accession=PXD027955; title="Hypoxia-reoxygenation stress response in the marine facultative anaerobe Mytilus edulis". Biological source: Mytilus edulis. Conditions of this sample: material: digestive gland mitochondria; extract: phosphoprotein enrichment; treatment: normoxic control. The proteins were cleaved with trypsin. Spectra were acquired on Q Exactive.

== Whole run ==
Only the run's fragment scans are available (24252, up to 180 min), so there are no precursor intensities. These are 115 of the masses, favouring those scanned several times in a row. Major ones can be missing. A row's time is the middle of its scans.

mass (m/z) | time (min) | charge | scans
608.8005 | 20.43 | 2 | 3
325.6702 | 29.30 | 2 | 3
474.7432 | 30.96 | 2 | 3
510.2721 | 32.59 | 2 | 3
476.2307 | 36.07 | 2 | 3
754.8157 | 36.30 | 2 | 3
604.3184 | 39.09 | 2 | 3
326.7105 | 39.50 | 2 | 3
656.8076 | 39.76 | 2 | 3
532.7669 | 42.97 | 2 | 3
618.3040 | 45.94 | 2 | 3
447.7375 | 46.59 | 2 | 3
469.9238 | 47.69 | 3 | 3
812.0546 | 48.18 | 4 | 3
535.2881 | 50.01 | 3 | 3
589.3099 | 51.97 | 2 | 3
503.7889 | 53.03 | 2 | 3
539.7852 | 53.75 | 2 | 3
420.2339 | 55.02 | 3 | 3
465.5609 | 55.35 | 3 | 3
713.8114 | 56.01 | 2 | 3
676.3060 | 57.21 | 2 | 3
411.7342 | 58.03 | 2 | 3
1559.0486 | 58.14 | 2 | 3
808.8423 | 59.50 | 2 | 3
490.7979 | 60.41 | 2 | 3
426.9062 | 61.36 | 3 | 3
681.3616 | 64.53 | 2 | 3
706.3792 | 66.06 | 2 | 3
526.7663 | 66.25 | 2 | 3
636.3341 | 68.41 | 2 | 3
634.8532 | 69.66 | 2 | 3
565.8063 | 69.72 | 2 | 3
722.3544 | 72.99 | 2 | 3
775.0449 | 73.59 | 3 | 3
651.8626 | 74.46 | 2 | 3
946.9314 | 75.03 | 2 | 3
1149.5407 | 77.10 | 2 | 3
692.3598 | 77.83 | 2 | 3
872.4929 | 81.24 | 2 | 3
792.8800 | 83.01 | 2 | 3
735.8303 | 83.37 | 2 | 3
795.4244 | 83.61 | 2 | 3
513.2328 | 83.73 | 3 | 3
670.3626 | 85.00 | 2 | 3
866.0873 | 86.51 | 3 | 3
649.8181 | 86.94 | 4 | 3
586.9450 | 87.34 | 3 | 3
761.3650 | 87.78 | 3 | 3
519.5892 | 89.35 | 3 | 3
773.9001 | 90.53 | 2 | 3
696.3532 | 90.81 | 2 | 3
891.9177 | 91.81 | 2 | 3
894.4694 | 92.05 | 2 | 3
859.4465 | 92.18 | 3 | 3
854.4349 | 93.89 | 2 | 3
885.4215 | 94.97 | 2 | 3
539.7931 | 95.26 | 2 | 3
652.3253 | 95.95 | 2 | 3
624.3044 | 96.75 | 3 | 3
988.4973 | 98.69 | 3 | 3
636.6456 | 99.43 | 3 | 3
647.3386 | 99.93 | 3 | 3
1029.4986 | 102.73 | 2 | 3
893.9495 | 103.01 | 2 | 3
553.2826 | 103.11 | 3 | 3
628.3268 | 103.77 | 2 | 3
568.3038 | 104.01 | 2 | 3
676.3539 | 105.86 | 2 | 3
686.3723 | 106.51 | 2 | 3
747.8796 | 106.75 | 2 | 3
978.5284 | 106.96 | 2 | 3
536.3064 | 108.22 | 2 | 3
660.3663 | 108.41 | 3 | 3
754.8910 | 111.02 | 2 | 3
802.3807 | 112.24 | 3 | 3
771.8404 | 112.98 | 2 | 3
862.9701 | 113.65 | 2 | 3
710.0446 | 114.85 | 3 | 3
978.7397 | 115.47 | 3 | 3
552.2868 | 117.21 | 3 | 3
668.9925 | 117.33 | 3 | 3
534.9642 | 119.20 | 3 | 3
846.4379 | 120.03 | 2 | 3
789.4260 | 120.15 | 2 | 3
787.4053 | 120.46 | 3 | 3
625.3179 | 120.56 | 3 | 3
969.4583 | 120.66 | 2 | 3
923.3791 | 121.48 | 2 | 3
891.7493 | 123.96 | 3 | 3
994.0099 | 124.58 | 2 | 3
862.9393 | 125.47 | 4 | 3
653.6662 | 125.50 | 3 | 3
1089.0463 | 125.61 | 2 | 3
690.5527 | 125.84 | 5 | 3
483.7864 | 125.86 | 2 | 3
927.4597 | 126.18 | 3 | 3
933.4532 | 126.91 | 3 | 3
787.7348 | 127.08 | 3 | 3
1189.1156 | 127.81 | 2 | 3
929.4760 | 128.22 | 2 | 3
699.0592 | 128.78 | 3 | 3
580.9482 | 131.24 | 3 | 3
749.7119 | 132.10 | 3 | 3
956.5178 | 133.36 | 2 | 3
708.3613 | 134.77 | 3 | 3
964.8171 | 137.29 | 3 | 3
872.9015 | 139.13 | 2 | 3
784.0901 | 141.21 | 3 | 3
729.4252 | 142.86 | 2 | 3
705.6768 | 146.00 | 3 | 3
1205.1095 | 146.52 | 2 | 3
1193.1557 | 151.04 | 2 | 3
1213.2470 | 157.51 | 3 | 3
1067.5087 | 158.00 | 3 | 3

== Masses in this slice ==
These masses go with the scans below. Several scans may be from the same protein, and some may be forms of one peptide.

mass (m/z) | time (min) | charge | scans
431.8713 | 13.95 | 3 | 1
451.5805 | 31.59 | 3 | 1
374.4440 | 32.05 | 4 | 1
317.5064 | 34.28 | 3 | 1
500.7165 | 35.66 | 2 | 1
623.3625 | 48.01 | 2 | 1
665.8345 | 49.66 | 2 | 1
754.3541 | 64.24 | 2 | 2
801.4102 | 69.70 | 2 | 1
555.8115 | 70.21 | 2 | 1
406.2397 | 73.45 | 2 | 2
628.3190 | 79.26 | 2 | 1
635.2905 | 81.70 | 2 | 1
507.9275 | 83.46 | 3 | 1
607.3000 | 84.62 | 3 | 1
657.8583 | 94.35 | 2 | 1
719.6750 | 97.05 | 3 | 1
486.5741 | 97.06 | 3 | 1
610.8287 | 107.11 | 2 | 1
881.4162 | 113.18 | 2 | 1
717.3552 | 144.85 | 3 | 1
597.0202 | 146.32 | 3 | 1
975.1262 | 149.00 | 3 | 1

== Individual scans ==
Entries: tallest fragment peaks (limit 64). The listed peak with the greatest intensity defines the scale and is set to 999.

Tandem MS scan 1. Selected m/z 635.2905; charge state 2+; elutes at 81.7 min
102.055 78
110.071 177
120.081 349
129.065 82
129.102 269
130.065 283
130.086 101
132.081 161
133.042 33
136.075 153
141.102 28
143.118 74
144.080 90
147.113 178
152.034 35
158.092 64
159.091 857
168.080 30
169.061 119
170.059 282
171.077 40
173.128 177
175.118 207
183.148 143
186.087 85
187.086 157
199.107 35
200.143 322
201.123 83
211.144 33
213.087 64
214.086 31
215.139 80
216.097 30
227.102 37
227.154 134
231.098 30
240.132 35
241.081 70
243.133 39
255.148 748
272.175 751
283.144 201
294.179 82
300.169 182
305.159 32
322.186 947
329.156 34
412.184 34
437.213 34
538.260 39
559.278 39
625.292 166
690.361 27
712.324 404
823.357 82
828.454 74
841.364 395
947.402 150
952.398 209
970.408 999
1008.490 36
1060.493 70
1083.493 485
Best candidate: WLEESSTDFR (near certain, 99%)
Protein: S-adenosyl-L-methionine-dependent tRNA 4-demethylwyosine synthase TYW1 (MEDL_14541, A0A8S3QYB8)
Peak assignments:
175.118,y1
322.186,y2
437.213,y3
538.260,y4
625.292,y5
712.324,y6
841.364,y7
970.408,y8
1083.493,y9
300.169,b2
158.092,y1-NH3
305.159,y2-NH3
823.357,y7-H2O
412.184,y7-H2O²⁺
952.398,y8-H2O
272.175,a2
215.139,LE-CO internal
243.133,LE internal
102.055,immonium E
120.081,immonium F
159.091,immonium W

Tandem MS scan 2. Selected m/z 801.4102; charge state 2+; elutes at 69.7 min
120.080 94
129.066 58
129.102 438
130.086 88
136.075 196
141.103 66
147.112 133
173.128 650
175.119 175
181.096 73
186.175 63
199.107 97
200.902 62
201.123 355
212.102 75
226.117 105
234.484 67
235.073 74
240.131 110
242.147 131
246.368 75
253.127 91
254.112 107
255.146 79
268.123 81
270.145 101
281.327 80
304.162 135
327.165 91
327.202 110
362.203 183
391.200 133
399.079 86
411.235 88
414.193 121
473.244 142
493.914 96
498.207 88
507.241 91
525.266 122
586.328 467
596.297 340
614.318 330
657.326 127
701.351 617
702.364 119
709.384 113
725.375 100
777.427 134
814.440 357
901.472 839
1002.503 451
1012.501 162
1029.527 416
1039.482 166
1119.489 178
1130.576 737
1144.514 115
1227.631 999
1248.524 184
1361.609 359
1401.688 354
Best candidate: SLSSPTQSIDINSPR (near certain, 99%)
Protein: SPAG9 (MEDL_18121, A0A8S3R9W6)
Peak assignments:
175.119,y1
473.244,y4
586.328,y5
814.440,y7
1029.527,y9
1130.576,y10
1227.631,y11
614.318,y11²⁺
1401.688,y13
201.123,b2
701.351,b7
255.146,y2-NH3
1012.501,y9-NH3
270.145,b3-H2O
173.128,a2
181.096,PT-H2O internal
199.107,PT internal
327.165,PTQ internal

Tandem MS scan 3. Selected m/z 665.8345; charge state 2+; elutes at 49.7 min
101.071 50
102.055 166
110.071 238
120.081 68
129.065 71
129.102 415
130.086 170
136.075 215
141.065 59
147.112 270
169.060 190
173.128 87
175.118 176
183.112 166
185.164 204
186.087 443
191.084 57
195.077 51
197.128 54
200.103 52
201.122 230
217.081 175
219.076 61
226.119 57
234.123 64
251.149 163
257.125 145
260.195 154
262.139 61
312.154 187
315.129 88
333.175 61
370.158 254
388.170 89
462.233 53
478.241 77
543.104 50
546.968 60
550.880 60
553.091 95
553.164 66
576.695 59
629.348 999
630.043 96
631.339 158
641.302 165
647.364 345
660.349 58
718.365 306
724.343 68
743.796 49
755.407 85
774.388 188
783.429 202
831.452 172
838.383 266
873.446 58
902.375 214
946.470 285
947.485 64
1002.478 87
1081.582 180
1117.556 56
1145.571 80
Best candidate: GQAQDISGGALADK (near certain, 99%)
Protein: SEC31 (MEDL_46366, A0A8S3TJB1)
Peak assignments:
147.112,y1
262.139,y2
333.175,y3
631.339,y7
718.365,y8
831.452,y9
946.470,y10
1145.571,y12
186.087,b2
257.125,b3
129.102,y1-H2O
130.086,y1-NH3
169.060,b2-NH3
315.129,AQD internal
101.071,immonium Q

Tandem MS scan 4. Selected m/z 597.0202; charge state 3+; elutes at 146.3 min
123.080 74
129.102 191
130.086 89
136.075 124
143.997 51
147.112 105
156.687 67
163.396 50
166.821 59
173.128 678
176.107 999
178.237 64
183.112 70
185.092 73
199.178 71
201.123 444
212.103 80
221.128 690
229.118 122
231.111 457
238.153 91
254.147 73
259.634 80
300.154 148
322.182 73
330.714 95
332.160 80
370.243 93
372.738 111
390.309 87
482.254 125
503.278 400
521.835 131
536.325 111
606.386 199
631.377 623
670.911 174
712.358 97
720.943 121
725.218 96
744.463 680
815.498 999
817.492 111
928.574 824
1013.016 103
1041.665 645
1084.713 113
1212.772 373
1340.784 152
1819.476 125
Best candidate: FTTVEGILLAIKDQLK (near certain, 99%)
Protein: K06874 (MEDL_47506, A0A8S3TMG1)
Peak assignments:
147.112,y1
503.278,y4
631.377,y5
744.463,y6
372.738,y6²⁺
815.498,y7
928.574,y8
1041.665,y9
606.386,y11²⁺
670.911,y12²⁺
129.102,y1-H2O
130.086,y1-NH3
370.243,y3-H2O
231.111,b2-H2O
332.160,b3-H2O
221.128,a2
322.182,a3
173.128,TV-CO internal
183.112,TV-H2O internal
201.123,TV internal
229.118,VE internal
300.154,EGI internal

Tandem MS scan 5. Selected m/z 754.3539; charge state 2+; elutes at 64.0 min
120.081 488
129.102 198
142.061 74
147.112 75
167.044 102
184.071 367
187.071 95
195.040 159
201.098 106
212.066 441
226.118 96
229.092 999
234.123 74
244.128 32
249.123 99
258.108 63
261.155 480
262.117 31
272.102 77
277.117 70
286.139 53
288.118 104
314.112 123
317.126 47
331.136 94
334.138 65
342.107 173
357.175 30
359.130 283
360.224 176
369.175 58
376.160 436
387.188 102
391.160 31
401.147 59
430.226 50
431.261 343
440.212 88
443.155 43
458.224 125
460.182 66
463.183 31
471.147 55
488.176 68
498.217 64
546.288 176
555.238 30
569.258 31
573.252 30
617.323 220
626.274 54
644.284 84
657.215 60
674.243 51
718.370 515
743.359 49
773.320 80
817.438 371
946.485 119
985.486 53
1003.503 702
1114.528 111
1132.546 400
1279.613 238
Best candidate: no peptide assigned

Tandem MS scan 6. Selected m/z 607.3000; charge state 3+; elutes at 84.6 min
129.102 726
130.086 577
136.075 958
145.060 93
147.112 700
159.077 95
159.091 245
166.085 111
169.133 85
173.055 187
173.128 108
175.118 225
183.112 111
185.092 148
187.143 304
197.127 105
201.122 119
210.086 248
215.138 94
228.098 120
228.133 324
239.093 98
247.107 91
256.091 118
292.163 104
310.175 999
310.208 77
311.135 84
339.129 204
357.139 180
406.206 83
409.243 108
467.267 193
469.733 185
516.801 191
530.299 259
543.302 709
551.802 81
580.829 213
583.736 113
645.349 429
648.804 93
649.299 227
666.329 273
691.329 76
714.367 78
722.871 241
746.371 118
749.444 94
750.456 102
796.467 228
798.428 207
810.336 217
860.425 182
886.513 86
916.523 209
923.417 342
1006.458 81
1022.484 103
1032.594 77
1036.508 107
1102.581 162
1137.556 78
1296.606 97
Best candidate: unassigned

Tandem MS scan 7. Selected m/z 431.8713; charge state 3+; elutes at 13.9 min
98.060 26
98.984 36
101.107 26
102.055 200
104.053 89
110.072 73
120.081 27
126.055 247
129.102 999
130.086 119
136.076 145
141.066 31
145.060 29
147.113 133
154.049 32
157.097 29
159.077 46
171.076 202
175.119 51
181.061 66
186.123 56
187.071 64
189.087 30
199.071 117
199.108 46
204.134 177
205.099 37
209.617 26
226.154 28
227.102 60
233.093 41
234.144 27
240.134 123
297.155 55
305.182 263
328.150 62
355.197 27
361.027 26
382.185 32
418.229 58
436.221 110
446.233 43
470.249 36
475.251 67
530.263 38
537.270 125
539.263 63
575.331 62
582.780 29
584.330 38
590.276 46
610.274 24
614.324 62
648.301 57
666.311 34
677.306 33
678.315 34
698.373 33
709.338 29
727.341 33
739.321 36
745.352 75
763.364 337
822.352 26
Best candidate: ESGEKPETMTGK (near certain, 99%)
Protein: HM13 (MEDL_18272, A0A8S3RFK2)
Peak assignments:
147.113,y1
204.134,y2
305.182,y3
436.221,y4
537.270,y5
666.311,y6
763.364,y7
382.185,y7²⁺
446.233,y8²⁺
539.263,y10²⁺
582.780,y11²⁺
129.102,y1-H2O
130.086,y1-NH3
186.123,y2-H2O
648.301,y6-H2O
745.352,y7-H2O
530.263,y10-H2O²⁺
199.071,b2-H2O
739.321,b7-H2O
102.055,a1
189.087,a2
328.150,PET internal
355.197,EKP internal
101.107,immonium K
104.053,immonium M

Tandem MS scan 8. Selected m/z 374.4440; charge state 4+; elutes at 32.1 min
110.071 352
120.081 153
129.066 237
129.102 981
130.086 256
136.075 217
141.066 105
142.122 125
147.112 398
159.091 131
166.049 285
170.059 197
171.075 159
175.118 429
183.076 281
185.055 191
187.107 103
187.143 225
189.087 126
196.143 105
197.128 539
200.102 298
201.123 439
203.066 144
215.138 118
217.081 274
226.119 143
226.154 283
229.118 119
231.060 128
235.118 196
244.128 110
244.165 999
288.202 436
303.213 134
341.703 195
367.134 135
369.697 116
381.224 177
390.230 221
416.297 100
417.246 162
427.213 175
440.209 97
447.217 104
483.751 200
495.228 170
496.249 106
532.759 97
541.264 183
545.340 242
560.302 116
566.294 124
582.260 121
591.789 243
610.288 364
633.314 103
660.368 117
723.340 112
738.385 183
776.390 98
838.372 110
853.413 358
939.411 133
Best candidate: AQLTDIDKNDHPK (near certain, 99%)
Protein: B3GALTL (MEDL_43662, A0A8S3TAM0)
Peak assignments:
147.112,y1
244.165,y2
381.224,y3
496.249,y4
610.288,y5
738.385,y6
369.697,y6²⁺
853.413,y7
427.213,y7²⁺
483.751,y8²⁺
541.264,y9²⁺
591.789,y10²⁺
200.102,b2
129.102,y1-H2O
130.086,y1-NH3
226.154,y2-H2O
183.076,b2-NH3
367.134,NDH internal
495.228,KNDH internal
110.071,immonium H

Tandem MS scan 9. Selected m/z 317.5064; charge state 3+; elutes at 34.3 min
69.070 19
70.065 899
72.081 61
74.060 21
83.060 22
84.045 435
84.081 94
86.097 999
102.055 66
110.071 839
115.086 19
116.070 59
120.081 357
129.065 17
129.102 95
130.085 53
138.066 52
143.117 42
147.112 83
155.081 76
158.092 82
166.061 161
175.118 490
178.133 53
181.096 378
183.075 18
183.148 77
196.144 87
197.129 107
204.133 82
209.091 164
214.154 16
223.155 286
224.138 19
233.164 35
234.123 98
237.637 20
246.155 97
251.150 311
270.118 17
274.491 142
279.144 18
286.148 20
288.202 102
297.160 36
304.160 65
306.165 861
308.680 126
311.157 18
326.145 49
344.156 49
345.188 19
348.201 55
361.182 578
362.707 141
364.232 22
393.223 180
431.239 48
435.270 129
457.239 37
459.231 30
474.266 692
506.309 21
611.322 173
Best candidate: EPIHLGER (near certain, 99%)
Protein: B3GALTL (MEDL_43662, A0A8S3TAM0)
Peak assignments:
175.118,y1
304.160,y2
361.182,y3
181.096,y3²⁺
474.266,y4
237.637,y4²⁺
611.322,y5
306.165,y5²⁺
362.707,y6²⁺
274.491,y7³⁺
158.092,y1-NH3
286.148,y2-H2O
344.156,y3-NH3
457.239,y4-NH3
297.160,y5-H2O²⁺
209.091,b2-H2O
459.231,b4-H2O
102.055,a1
223.155,IH-CO internal
251.150,IH internal
348.201,PIH internal
364.232,IHL internal
70.065,immonium P
84.045,immonium E-H2O
86.097,immonium L/I
110.071,immonium H

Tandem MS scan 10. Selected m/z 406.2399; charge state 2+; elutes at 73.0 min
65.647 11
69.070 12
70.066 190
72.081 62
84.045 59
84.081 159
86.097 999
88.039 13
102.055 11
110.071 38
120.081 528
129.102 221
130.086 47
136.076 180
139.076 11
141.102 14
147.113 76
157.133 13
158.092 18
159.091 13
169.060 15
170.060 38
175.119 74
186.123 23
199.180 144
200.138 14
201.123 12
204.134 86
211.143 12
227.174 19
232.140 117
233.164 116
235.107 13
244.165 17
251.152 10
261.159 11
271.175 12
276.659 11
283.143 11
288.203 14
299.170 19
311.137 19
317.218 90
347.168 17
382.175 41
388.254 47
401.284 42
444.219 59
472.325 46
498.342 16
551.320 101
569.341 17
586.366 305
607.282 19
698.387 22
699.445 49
Best candidate: LFYALGK (near certain, 99%)
Protein: SEC31 (MEDL_46366, A0A8S3TJB1)
Peak assignments:
147.113,y1
204.134,y2
317.218,y3
388.254,y4
551.320,y5
698.387,y6
261.159,b2
129.102,y1-H2O
130.086,y1-NH3
186.123,y2-H2O
233.164,a2
235.107,YA internal
283.143,FY-CO internal
311.137,FY internal
382.175,FYA internal
84.081,immonium K-NH3
86.097,immonium L/I
120.081,immonium F
136.076,immonium Y

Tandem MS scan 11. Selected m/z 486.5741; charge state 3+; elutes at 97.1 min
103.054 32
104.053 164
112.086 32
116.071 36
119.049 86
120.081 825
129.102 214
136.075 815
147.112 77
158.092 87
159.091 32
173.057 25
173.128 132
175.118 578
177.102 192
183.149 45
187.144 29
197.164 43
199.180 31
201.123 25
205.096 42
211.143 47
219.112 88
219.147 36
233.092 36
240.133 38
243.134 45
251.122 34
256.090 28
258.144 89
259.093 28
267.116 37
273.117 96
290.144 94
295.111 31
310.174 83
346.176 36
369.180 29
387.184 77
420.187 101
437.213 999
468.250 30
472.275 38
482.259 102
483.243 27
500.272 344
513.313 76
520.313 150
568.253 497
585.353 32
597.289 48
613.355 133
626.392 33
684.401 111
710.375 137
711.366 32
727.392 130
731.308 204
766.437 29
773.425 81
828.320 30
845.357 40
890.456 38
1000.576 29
Best candidate: KEELLNYMFDR (near certain, 99%)
Protein: HM13 (MEDL_18272, A0A8S3RFK2)
Peak assignments:
175.118,y1
290.144,y2
437.213,y3
219.112,y3²⁺
568.253,y4
731.308,y5
845.357,y6
258.144,b2
387.184,b3
500.272,b4
613.355,b5
727.392,b6
890.456,b7
158.092,y1-NH3
273.117,y2-NH3
420.187,y3-NH3
240.133,b2-H2O
369.180,b3-H2O
482.259,b4-H2O
483.243,b4-NH3
710.375,b6-NH3
472.275,a4
243.134,EL internal
259.093,EE internal
267.116,YM-CO internal
295.111,YM internal
104.053,immonium M
112.086,immonium R-NH3
120.081,immonium F
136.075,immonium Y

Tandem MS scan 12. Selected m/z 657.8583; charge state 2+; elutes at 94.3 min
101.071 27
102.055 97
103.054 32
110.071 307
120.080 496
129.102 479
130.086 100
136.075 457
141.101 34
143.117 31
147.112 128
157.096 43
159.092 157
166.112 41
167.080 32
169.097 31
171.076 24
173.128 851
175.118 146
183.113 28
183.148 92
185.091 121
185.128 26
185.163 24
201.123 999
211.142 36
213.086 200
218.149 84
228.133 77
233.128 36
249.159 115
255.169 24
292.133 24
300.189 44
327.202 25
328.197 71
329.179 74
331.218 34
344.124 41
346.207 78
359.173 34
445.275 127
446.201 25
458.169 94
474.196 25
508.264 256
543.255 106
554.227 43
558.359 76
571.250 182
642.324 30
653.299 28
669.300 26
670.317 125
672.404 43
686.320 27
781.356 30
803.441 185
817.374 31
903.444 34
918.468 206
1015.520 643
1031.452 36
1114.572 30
Best candidate: SLVPDMNLVQAK (near certain, 99%)
Protein: Large ribosomal subunit protein bL12m (MEDL_32114, A0A8S3SKF7)
Peak assignments:
147.112,y1
218.149,y2
346.207,y3
445.275,y4
558.359,y5
672.404,y6
803.441,y7
918.468,y8
1015.520,y9
508.264,y9²⁺
201.123,b2
300.189,b3
129.102,y1-H2O
130.086,y1-NH3
328.197,y3-H2O
329.179,y3-NH3
183.113,b2-H2O
173.128,a2
185.091,PD-CO internal
213.086,PD internal
228.133,NL internal
327.202,NLV internal
344.124,PDM internal
359.173,MNL internal
458.169,PDMN internal
571.250,PDMNL internal
670.317,PDMNLV internal
101.071,immonium Q

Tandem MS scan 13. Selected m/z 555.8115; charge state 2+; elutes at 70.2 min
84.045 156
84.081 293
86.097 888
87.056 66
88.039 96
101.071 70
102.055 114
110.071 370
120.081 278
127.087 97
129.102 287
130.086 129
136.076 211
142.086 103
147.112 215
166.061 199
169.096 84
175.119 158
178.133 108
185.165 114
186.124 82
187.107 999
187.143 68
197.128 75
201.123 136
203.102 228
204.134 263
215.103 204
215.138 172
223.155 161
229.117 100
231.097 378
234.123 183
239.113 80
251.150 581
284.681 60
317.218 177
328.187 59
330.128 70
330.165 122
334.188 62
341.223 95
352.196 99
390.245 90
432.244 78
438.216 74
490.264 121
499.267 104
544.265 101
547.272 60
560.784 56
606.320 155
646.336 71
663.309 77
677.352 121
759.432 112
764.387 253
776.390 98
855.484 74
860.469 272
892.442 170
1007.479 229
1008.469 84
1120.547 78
Best candidate: LHTIVDDIGK (near certain, 99%)
Protein: Large ribosomal subunit protein bL12m (MEDL_32114, A0A8S3SKF7)
Peak assignments:
147.112,y1
204.134,y2
317.218,y3
432.244,y4
547.272,y5
646.336,y6
860.469,y8
499.267,y9²⁺
251.150,b2
352.196,b3
129.102,y1-H2O
130.086,y1-NH3
186.124,y2-H2O
187.107,y2-NH3
490.264,y9-H2O²⁺
334.188,b3-H2O
776.390,b7-H2O
223.155,a2
187.143,TI-CO internal
197.128,TI-H2O internal
201.123,DI-CO internal
215.103,VD internal
215.138,TI internal
229.117,DI internal
239.113,HT internal
328.187,IVD internal
330.128,VDD internal
84.081,immonium K-NH3
86.097,immonium L/I
88.039,immonium D
110.071,immonium H

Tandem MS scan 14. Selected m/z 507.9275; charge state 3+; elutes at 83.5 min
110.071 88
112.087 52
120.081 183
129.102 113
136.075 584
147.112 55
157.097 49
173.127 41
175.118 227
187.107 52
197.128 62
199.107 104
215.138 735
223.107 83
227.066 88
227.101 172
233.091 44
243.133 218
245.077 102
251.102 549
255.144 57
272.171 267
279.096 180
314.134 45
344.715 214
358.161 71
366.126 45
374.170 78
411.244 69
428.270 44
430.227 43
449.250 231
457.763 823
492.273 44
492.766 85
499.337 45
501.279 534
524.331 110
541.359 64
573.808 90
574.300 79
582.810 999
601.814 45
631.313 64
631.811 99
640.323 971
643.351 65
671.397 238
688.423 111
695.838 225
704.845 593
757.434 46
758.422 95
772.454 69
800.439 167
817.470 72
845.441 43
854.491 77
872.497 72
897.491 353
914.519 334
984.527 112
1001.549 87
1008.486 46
Best candidate: LEDYSPEFLRPR (near certain, 99%)
Protein: B3GALTL (MEDL_43662, A0A8S3TAM0)
Peak assignments:
175.118,y1
272.171,y2
428.270,y3
541.359,y4
688.423,y5
344.715,y5²⁺
817.470,y6
914.519,y7
457.763,y7²⁺
1001.549,y8
501.279,y8²⁺
582.810,y9²⁺
640.323,y10²⁺
704.845,y11²⁺
243.133,b2
358.161,b3
255.144,y2-NH3
411.244,y3-NH3
524.331,y4-NH3
671.397,y5-NH3
800.439,y6-NH3
897.491,y7-NH3
449.250,y7-NH3²⁺
984.527,y8-NH3
492.273,y8-H2O²⁺
492.766,y8-NH3²⁺
573.808,y9-H2O²⁺
574.300,y9-NH3²⁺
631.313,y10-H2O²⁺
631.811,y10-NH3²⁺
695.838,y11-H2O²⁺
215.138,a2
199.107,PE-CO internal
223.107,YS-CO internal
227.066,ED-H2O internal
227.101,PE internal
233.091,YS-H2O internal
245.077,ED internal
251.102,YS internal
279.096,DY internal
314.134,SPE internal
366.126,DYS internal
374.170,PEF internal
643.351,PEFLR internal
112.087,immonium R-NH3
120.081,immonium F
136.075,immonium Y

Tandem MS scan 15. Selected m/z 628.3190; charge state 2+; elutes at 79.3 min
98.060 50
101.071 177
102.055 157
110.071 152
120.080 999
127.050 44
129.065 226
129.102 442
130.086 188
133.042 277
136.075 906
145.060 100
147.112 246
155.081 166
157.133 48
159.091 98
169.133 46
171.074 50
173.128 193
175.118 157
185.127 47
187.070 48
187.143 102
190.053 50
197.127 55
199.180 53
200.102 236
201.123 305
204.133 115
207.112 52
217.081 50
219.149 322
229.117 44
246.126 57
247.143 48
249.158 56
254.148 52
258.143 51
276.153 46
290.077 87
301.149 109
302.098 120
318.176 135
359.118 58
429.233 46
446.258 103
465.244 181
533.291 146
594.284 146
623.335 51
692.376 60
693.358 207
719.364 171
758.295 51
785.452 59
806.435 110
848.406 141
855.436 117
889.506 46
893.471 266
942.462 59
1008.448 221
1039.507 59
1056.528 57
Best candidate: GAAYSLVEFNGK (near certain, 99%)
Protein: DDB1 (MEDL_36948, A0A8S3SVY9)
Peak assignments:
147.112,y1
204.133,y2
318.176,y3
465.244,y4
594.284,y5
693.358,y6
806.435,y7
893.471,y8
1056.528,y9
129.065,b2
200.102,b3
129.102,y1-H2O
130.086,y1-NH3
301.149,y3-NH3
1039.507,y9-NH3
101.071,a2
173.128,SL-CO internal
201.123,SL internal
229.117,VE internal
429.233,SLVE internal
102.055,immonium E
120.080,immonium F
136.075,immonium Y

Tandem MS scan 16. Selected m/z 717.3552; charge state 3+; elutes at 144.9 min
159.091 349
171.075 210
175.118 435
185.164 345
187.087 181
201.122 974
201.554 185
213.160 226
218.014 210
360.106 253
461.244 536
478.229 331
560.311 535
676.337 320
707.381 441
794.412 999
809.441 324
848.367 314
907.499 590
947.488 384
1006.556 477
Best candidate: IGSTDYDDYIVLSFVGQTR picked at isotope +1 (very likely, 90%)
Protein: DDB1 (MEDL_36948, A0A8S3SVY9)
Peak assignments:
175.118,y1
461.244,y4
560.311,y5
707.381,y6
794.412,y7
907.499,y8
1006.556,y9
185.164,IV-CO internal
201.122,LS internal
213.160,IV internal

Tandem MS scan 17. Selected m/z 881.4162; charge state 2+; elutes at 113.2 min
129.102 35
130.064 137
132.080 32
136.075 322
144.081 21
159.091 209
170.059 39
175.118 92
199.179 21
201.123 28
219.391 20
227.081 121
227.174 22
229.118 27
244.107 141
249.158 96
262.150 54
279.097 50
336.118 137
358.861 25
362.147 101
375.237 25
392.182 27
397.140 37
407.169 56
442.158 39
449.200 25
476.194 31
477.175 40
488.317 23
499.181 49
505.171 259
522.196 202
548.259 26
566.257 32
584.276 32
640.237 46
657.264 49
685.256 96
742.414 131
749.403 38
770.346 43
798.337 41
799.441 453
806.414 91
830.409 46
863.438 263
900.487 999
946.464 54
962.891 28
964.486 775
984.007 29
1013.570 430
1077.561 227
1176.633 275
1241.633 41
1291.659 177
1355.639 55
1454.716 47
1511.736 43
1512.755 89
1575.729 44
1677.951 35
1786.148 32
Best candidate: WGYDYITGGGGM[Oxidation]LLSR (near certain, 99%)
Protein: B3GALTL (MEDL_43662, A0A8S3TAM0)
Peak assignments:
175.118,y1
262.150,y2
375.237,y3
488.317,y4
749.403,y7
806.414,y8
863.438,y9
964.486,y10
1077.561,y11
1575.729,y15
244.107,b2
407.169,b3
522.196,b4
685.256,b5
798.337,b6
742.414,y8-CH4SO
799.441,y9-CH4SO
900.487,y10-CH4SO
946.464,y10-H2O
1013.570,y11-CH4SO
1176.633,y12-CH4SO
1291.659,y13-CH4SO
1454.716,y14-CH4SO
1511.736,y15-CH4SO
657.264,a5
770.346,a6
336.118,GYD internal
392.182,DYI internal
442.158,YDY internal
499.181,GYDY internal
136.075,immonium Y
159.091,immonium W

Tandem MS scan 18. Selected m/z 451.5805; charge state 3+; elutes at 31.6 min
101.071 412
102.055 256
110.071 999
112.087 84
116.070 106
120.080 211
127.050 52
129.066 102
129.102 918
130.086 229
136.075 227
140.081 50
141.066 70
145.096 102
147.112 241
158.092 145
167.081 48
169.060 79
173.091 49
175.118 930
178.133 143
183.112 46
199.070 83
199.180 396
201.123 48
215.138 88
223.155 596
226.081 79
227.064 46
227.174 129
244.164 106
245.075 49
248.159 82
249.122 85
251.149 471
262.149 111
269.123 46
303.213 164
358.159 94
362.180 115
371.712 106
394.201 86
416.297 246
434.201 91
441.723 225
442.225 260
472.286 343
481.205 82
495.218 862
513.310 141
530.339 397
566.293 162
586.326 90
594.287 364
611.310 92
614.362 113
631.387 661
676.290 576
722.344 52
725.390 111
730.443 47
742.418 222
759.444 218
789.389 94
Best candidate: HIEDVQTNLKR (near certain, 99%)
Protein: 3-oxoacyl-[acyl-carrier-protein] reductase (MEDL_16182, A0A8S3R377)
Peak assignments:
175.118,y1
303.213,y2
416.297,y3
530.339,y4
631.387,y5
759.444,y6
251.149,b2
495.218,b4
594.287,b5
722.344,b6
158.092,y1-NH3
513.310,y4-NH3
614.362,y5-NH3
742.418,y6-NH3
371.712,y6-NH3²⁺
362.180,b3-H2O
223.155,a2
566.293,a5
227.064,ED-H2O internal
245.075,ED internal
358.159,IED internal
101.071,immonium Q
102.055,immonium E
110.071,immonium H
112.087,immonium R-NH3

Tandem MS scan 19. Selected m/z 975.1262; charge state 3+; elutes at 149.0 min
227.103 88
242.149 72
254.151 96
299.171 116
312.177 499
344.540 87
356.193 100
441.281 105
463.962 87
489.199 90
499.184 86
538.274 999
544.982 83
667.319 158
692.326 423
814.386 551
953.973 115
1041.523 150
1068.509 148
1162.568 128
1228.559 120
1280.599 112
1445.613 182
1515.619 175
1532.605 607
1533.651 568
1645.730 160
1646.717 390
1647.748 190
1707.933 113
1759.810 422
Best candidate: GQLGIDGFTQ[Deamidated]FLLSDEC[Carbamidomethyl]NLFEPEHR (long shot, 25%); else GQLGIDGFTQFLLSDEC[Carbamidomethyl]NLFEPEHR picked at isotope +1 (long shot, 15%); else GQLGIDGFTQFLLSDEC[Carbamidomethyl]N[Deamidated]LFEPEHR (long shot, 5%)
Protein: Phosphoinositide phospholipase C (MEDL_67255, A0A8S3VD46), if the peptide is right
Peak assignments (best match):
312.177,y2
538.274,y4
667.319,y5
814.386,y6
1041.523,y8
1445.613,y11
1645.730,y13
299.171,b3
356.193,b4
1515.619,y12-NH3
227.103,EP internal
242.149,QL internal

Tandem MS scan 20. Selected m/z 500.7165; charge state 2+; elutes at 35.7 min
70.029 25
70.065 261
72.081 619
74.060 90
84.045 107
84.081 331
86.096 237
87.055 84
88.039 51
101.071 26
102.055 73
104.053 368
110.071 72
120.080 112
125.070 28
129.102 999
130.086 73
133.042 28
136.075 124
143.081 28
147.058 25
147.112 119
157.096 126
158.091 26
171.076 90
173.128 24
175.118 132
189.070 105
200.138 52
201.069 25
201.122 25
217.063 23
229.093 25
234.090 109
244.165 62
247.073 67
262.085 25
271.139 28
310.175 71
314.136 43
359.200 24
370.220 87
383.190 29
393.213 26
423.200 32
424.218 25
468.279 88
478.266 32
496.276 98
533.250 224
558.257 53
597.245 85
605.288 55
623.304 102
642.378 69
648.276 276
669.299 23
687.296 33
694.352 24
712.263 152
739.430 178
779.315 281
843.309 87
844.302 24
Best candidate: no reliable match

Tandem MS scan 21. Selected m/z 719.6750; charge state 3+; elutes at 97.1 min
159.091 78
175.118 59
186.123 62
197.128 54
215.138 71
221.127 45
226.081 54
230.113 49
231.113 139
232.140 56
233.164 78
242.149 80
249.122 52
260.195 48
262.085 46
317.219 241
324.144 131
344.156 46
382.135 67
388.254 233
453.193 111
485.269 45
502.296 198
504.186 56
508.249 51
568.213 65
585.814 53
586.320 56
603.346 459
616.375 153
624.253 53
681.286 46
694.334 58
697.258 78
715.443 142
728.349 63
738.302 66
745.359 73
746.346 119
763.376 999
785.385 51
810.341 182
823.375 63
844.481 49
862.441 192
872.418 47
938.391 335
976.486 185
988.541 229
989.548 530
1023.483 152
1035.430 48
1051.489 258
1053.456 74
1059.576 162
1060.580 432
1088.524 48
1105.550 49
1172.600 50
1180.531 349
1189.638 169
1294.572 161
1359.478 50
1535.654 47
Best candidate: AGLEWHEDLENVC[Carbamidomethyl]TNAGLK picked at isotope +1 (near certain, 99%)
Protein: Phosphoinositide phospholipase C (MEDL_67255, A0A8S3VD46)
Peak assignments:
260.195,y2
317.219,y3
388.254,y4
502.296,y5
603.346,y6
763.376,y7
862.441,y8
976.486,y9
1105.550,y10
242.149,b3
694.334,b6
823.375,b7
938.391,b8
1051.489,b9
1180.531,b10
1294.572,b11
485.269,y5-NH3
586.320,y6-NH3
745.359,y7-H2O
746.346,y7-NH3
1088.524,y10-NH3
1535.654,b13-H2O
1023.483,a9
262.085,C[Carbamidomethyl]T internal
324.144,WH internal
344.156,TNAG internal
382.135,HED internal
568.213,WHED internal
159.091,immonium W

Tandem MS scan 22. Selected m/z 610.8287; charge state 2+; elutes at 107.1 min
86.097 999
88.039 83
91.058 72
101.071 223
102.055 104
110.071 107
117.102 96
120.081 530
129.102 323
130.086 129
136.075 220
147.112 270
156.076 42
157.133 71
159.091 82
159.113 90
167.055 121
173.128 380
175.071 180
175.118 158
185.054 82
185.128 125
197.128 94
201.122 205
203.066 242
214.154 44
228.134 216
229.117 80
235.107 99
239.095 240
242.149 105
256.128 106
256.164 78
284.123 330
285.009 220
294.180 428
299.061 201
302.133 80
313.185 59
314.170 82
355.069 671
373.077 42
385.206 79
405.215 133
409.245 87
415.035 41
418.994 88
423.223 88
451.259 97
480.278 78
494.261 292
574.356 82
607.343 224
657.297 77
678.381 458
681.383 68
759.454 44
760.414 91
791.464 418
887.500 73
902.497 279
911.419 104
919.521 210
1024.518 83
Best candidate: DSVQLALAEFK (near certain, 99%)
Protein: Phosphoinositide phospholipase C (MEDL_67255, A0A8S3VD46)
Peak assignments:
147.112,y1
294.180,y2
423.223,y3
494.261,y4
607.343,y5
678.381,y6
791.464,y7
919.521,y8
203.066,b2
302.133,b3
129.102,y1-H2O
130.086,y1-NH3
405.215,y3-H2O
902.497,y8-NH3
451.259,y8-H2O²⁺
185.054,b2-H2O
284.123,b3-H2O
88.039,a1
175.071,a2
157.133,LA-CO internal
185.128,LA internal
214.154,QL-CO internal
228.134,VQ internal
242.149,QL internal
256.164,ALA internal
313.185,QLA internal
314.170,LAE internal
385.206,ALAE internal
86.097,immonium L/I
101.071,immonium Q
102.055,immonium E
120.081,immonium F

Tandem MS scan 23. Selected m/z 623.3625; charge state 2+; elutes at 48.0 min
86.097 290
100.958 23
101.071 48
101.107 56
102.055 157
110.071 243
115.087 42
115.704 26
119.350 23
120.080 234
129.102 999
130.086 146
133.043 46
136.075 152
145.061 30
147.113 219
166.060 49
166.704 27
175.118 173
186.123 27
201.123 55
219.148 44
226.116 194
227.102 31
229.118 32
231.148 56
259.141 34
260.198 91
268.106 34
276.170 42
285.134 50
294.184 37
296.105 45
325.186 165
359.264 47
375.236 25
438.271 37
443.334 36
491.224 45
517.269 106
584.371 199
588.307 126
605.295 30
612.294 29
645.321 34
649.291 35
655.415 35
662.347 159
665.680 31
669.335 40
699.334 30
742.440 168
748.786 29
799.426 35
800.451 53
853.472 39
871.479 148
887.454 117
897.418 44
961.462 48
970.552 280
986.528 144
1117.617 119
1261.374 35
Best candidate: KFVESAPQVIK (near certain, 99%)
Protein: Large ribosomal subunit protein bL12m (MEDL_32114, A0A8S3SKF7)
Peak assignments:
147.113,y1
260.198,y2
359.264,y3
584.371,y5
655.415,y6
742.440,y7
871.479,y8
970.552,y9
1117.617,y10
276.170,b2
375.236,b3
662.347,b6
887.454,b8
986.528,b9
129.102,y1-H2O
130.086,y1-NH3
853.472,y8-H2O
259.141,b2-NH3
645.321,b6-NH3
101.107,a1
201.123,VE-CO internal
226.116,PQ internal
229.118,VE internal
325.186,PQV internal
438.271,PQVI internal
86.097,immonium L/I
101.071,immonium Q
102.055,immonium E
120.080,immonium F

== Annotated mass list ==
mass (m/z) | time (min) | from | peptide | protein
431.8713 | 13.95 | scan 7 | ESGEKPETMTGK | HM13 (A0A8S3RFK2)
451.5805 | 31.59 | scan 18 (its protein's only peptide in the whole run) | HIEDVQTNLKR | 3-oxoacyl-[acyl-carrier-protein] reductase (A0A8S3R377) (rests on one peptide)
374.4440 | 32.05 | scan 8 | AQLTDIDKNDHPK | B3GALTL (A0A8S3TAM0)
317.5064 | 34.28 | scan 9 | EPIHLGER | B3GALTL (A0A8S3TAM0)
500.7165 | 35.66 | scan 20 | not assigned | -
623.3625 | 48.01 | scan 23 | KFVESAPQVIK | Large ribosomal subunit protein bL12m (A0A8S3SKF7)
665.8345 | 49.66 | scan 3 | GQAQDISGGALADK | SEC31 (A0A8S3TJB1)
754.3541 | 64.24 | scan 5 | not assigned | -
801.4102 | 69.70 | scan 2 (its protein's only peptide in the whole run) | SLSSPTQSIDINSPR | SPAG9 (A0A8S3R9W6) (rests on one peptide)
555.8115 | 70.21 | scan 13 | LHTIVDDIGK | Large ribosomal subunit protein bL12m (A0A8S3SKF7)
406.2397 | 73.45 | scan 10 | LFYALGK | SEC31 (A0A8S3TJB1)
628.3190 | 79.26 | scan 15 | GAAYSLVEFNGK | DDB1 (A0A8S3SVY9)
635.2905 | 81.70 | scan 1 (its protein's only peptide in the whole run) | WLEESSTDFR | S-adenosyl-L-methionine-dependent tRNA 4-demethylwyosine synthase TYW1 (A0A8S3QYB8) (rests on one peptide)
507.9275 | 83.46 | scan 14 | LEDYSPEFLRPR | B3GALTL (A0A8S3TAM0)
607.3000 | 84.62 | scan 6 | not assigned | -
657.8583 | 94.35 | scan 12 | SLVPDMNLVQAK | Large ribosomal subunit protein bL12m (A0A8S3SKF7)
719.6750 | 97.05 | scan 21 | AGLEWHEDLENVC[Carbamidomethyl]TNAGLK picked at isotope +1 | Phosphoinositide phospholipase C (A0A8S3VD46)
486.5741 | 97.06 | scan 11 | KEELLNYMFDR | HM13 (A0A8S3RFK2)
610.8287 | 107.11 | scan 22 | DSVQLALAEFK | Phosphoinositide phospholipase C (A0A8S3VD46)
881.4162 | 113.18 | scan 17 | WGYDYITGGGGM[Oxidation]LLSR | B3GALTL (A0A8S3TAM0)
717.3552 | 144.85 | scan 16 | IGSTDYDDYIVLSFVGQTR picked at isotope +1 | DDB1 (A0A8S3SVY9)
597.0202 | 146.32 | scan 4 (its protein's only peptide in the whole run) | FTTVEGILLAIKDQLK | K06874 (A0A8S3TMG1) (rests on one peptide)
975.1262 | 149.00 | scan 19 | GQLGIDGFTQ[Deamidated]FLLSDEC[Carbamidomethyl]NLFEPEHR (only a guess) | Phosphoinositide phospholipase C (A0A8S3VD46), if the peptide is right

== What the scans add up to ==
- Scans 3 and 10: 2 peptides of SEC31 (MEDL_46366, A0A8S3TJB1). These scans cover residues 425-438 and 474-480 of its 908 residues.
- Scans 7 and 11: 2 peptides of HM13 (MEDL_18272, A0A8S3RFK2). These scans cover residues 64-75 and 152-162 of its 373 residues.
- Scans 8, 9, 14 and 17: 4 peptides of B3GALTL (MEDL_43662, A0A8S3TAM0). These scans cover residues 69-81, 353-360, 370-385 and 432-443 of its 480 residues.
- Scans 12, 13 and 23: 3 peptides of Large ribosomal subunit protein bL12m (MEDL_32114, A0A8S3SKF7). These scans cover residues 57-66 and 138-160 of its 185 residues.
- Scans 15 and 16: 2 peptides of DDB1 (MEDL_36948, A0A8S3SVY9). These scans cover residues 421-439 and 910-921 of its 1182 residues.
- Scans 21 and 22: 2 peptides of Phosphoinositide phospholipase C (MEDL_67255, A0A8S3VD46). These scans cover residues 662-672 and 758-776 of its 981 residues. Scan 19 may belong here too.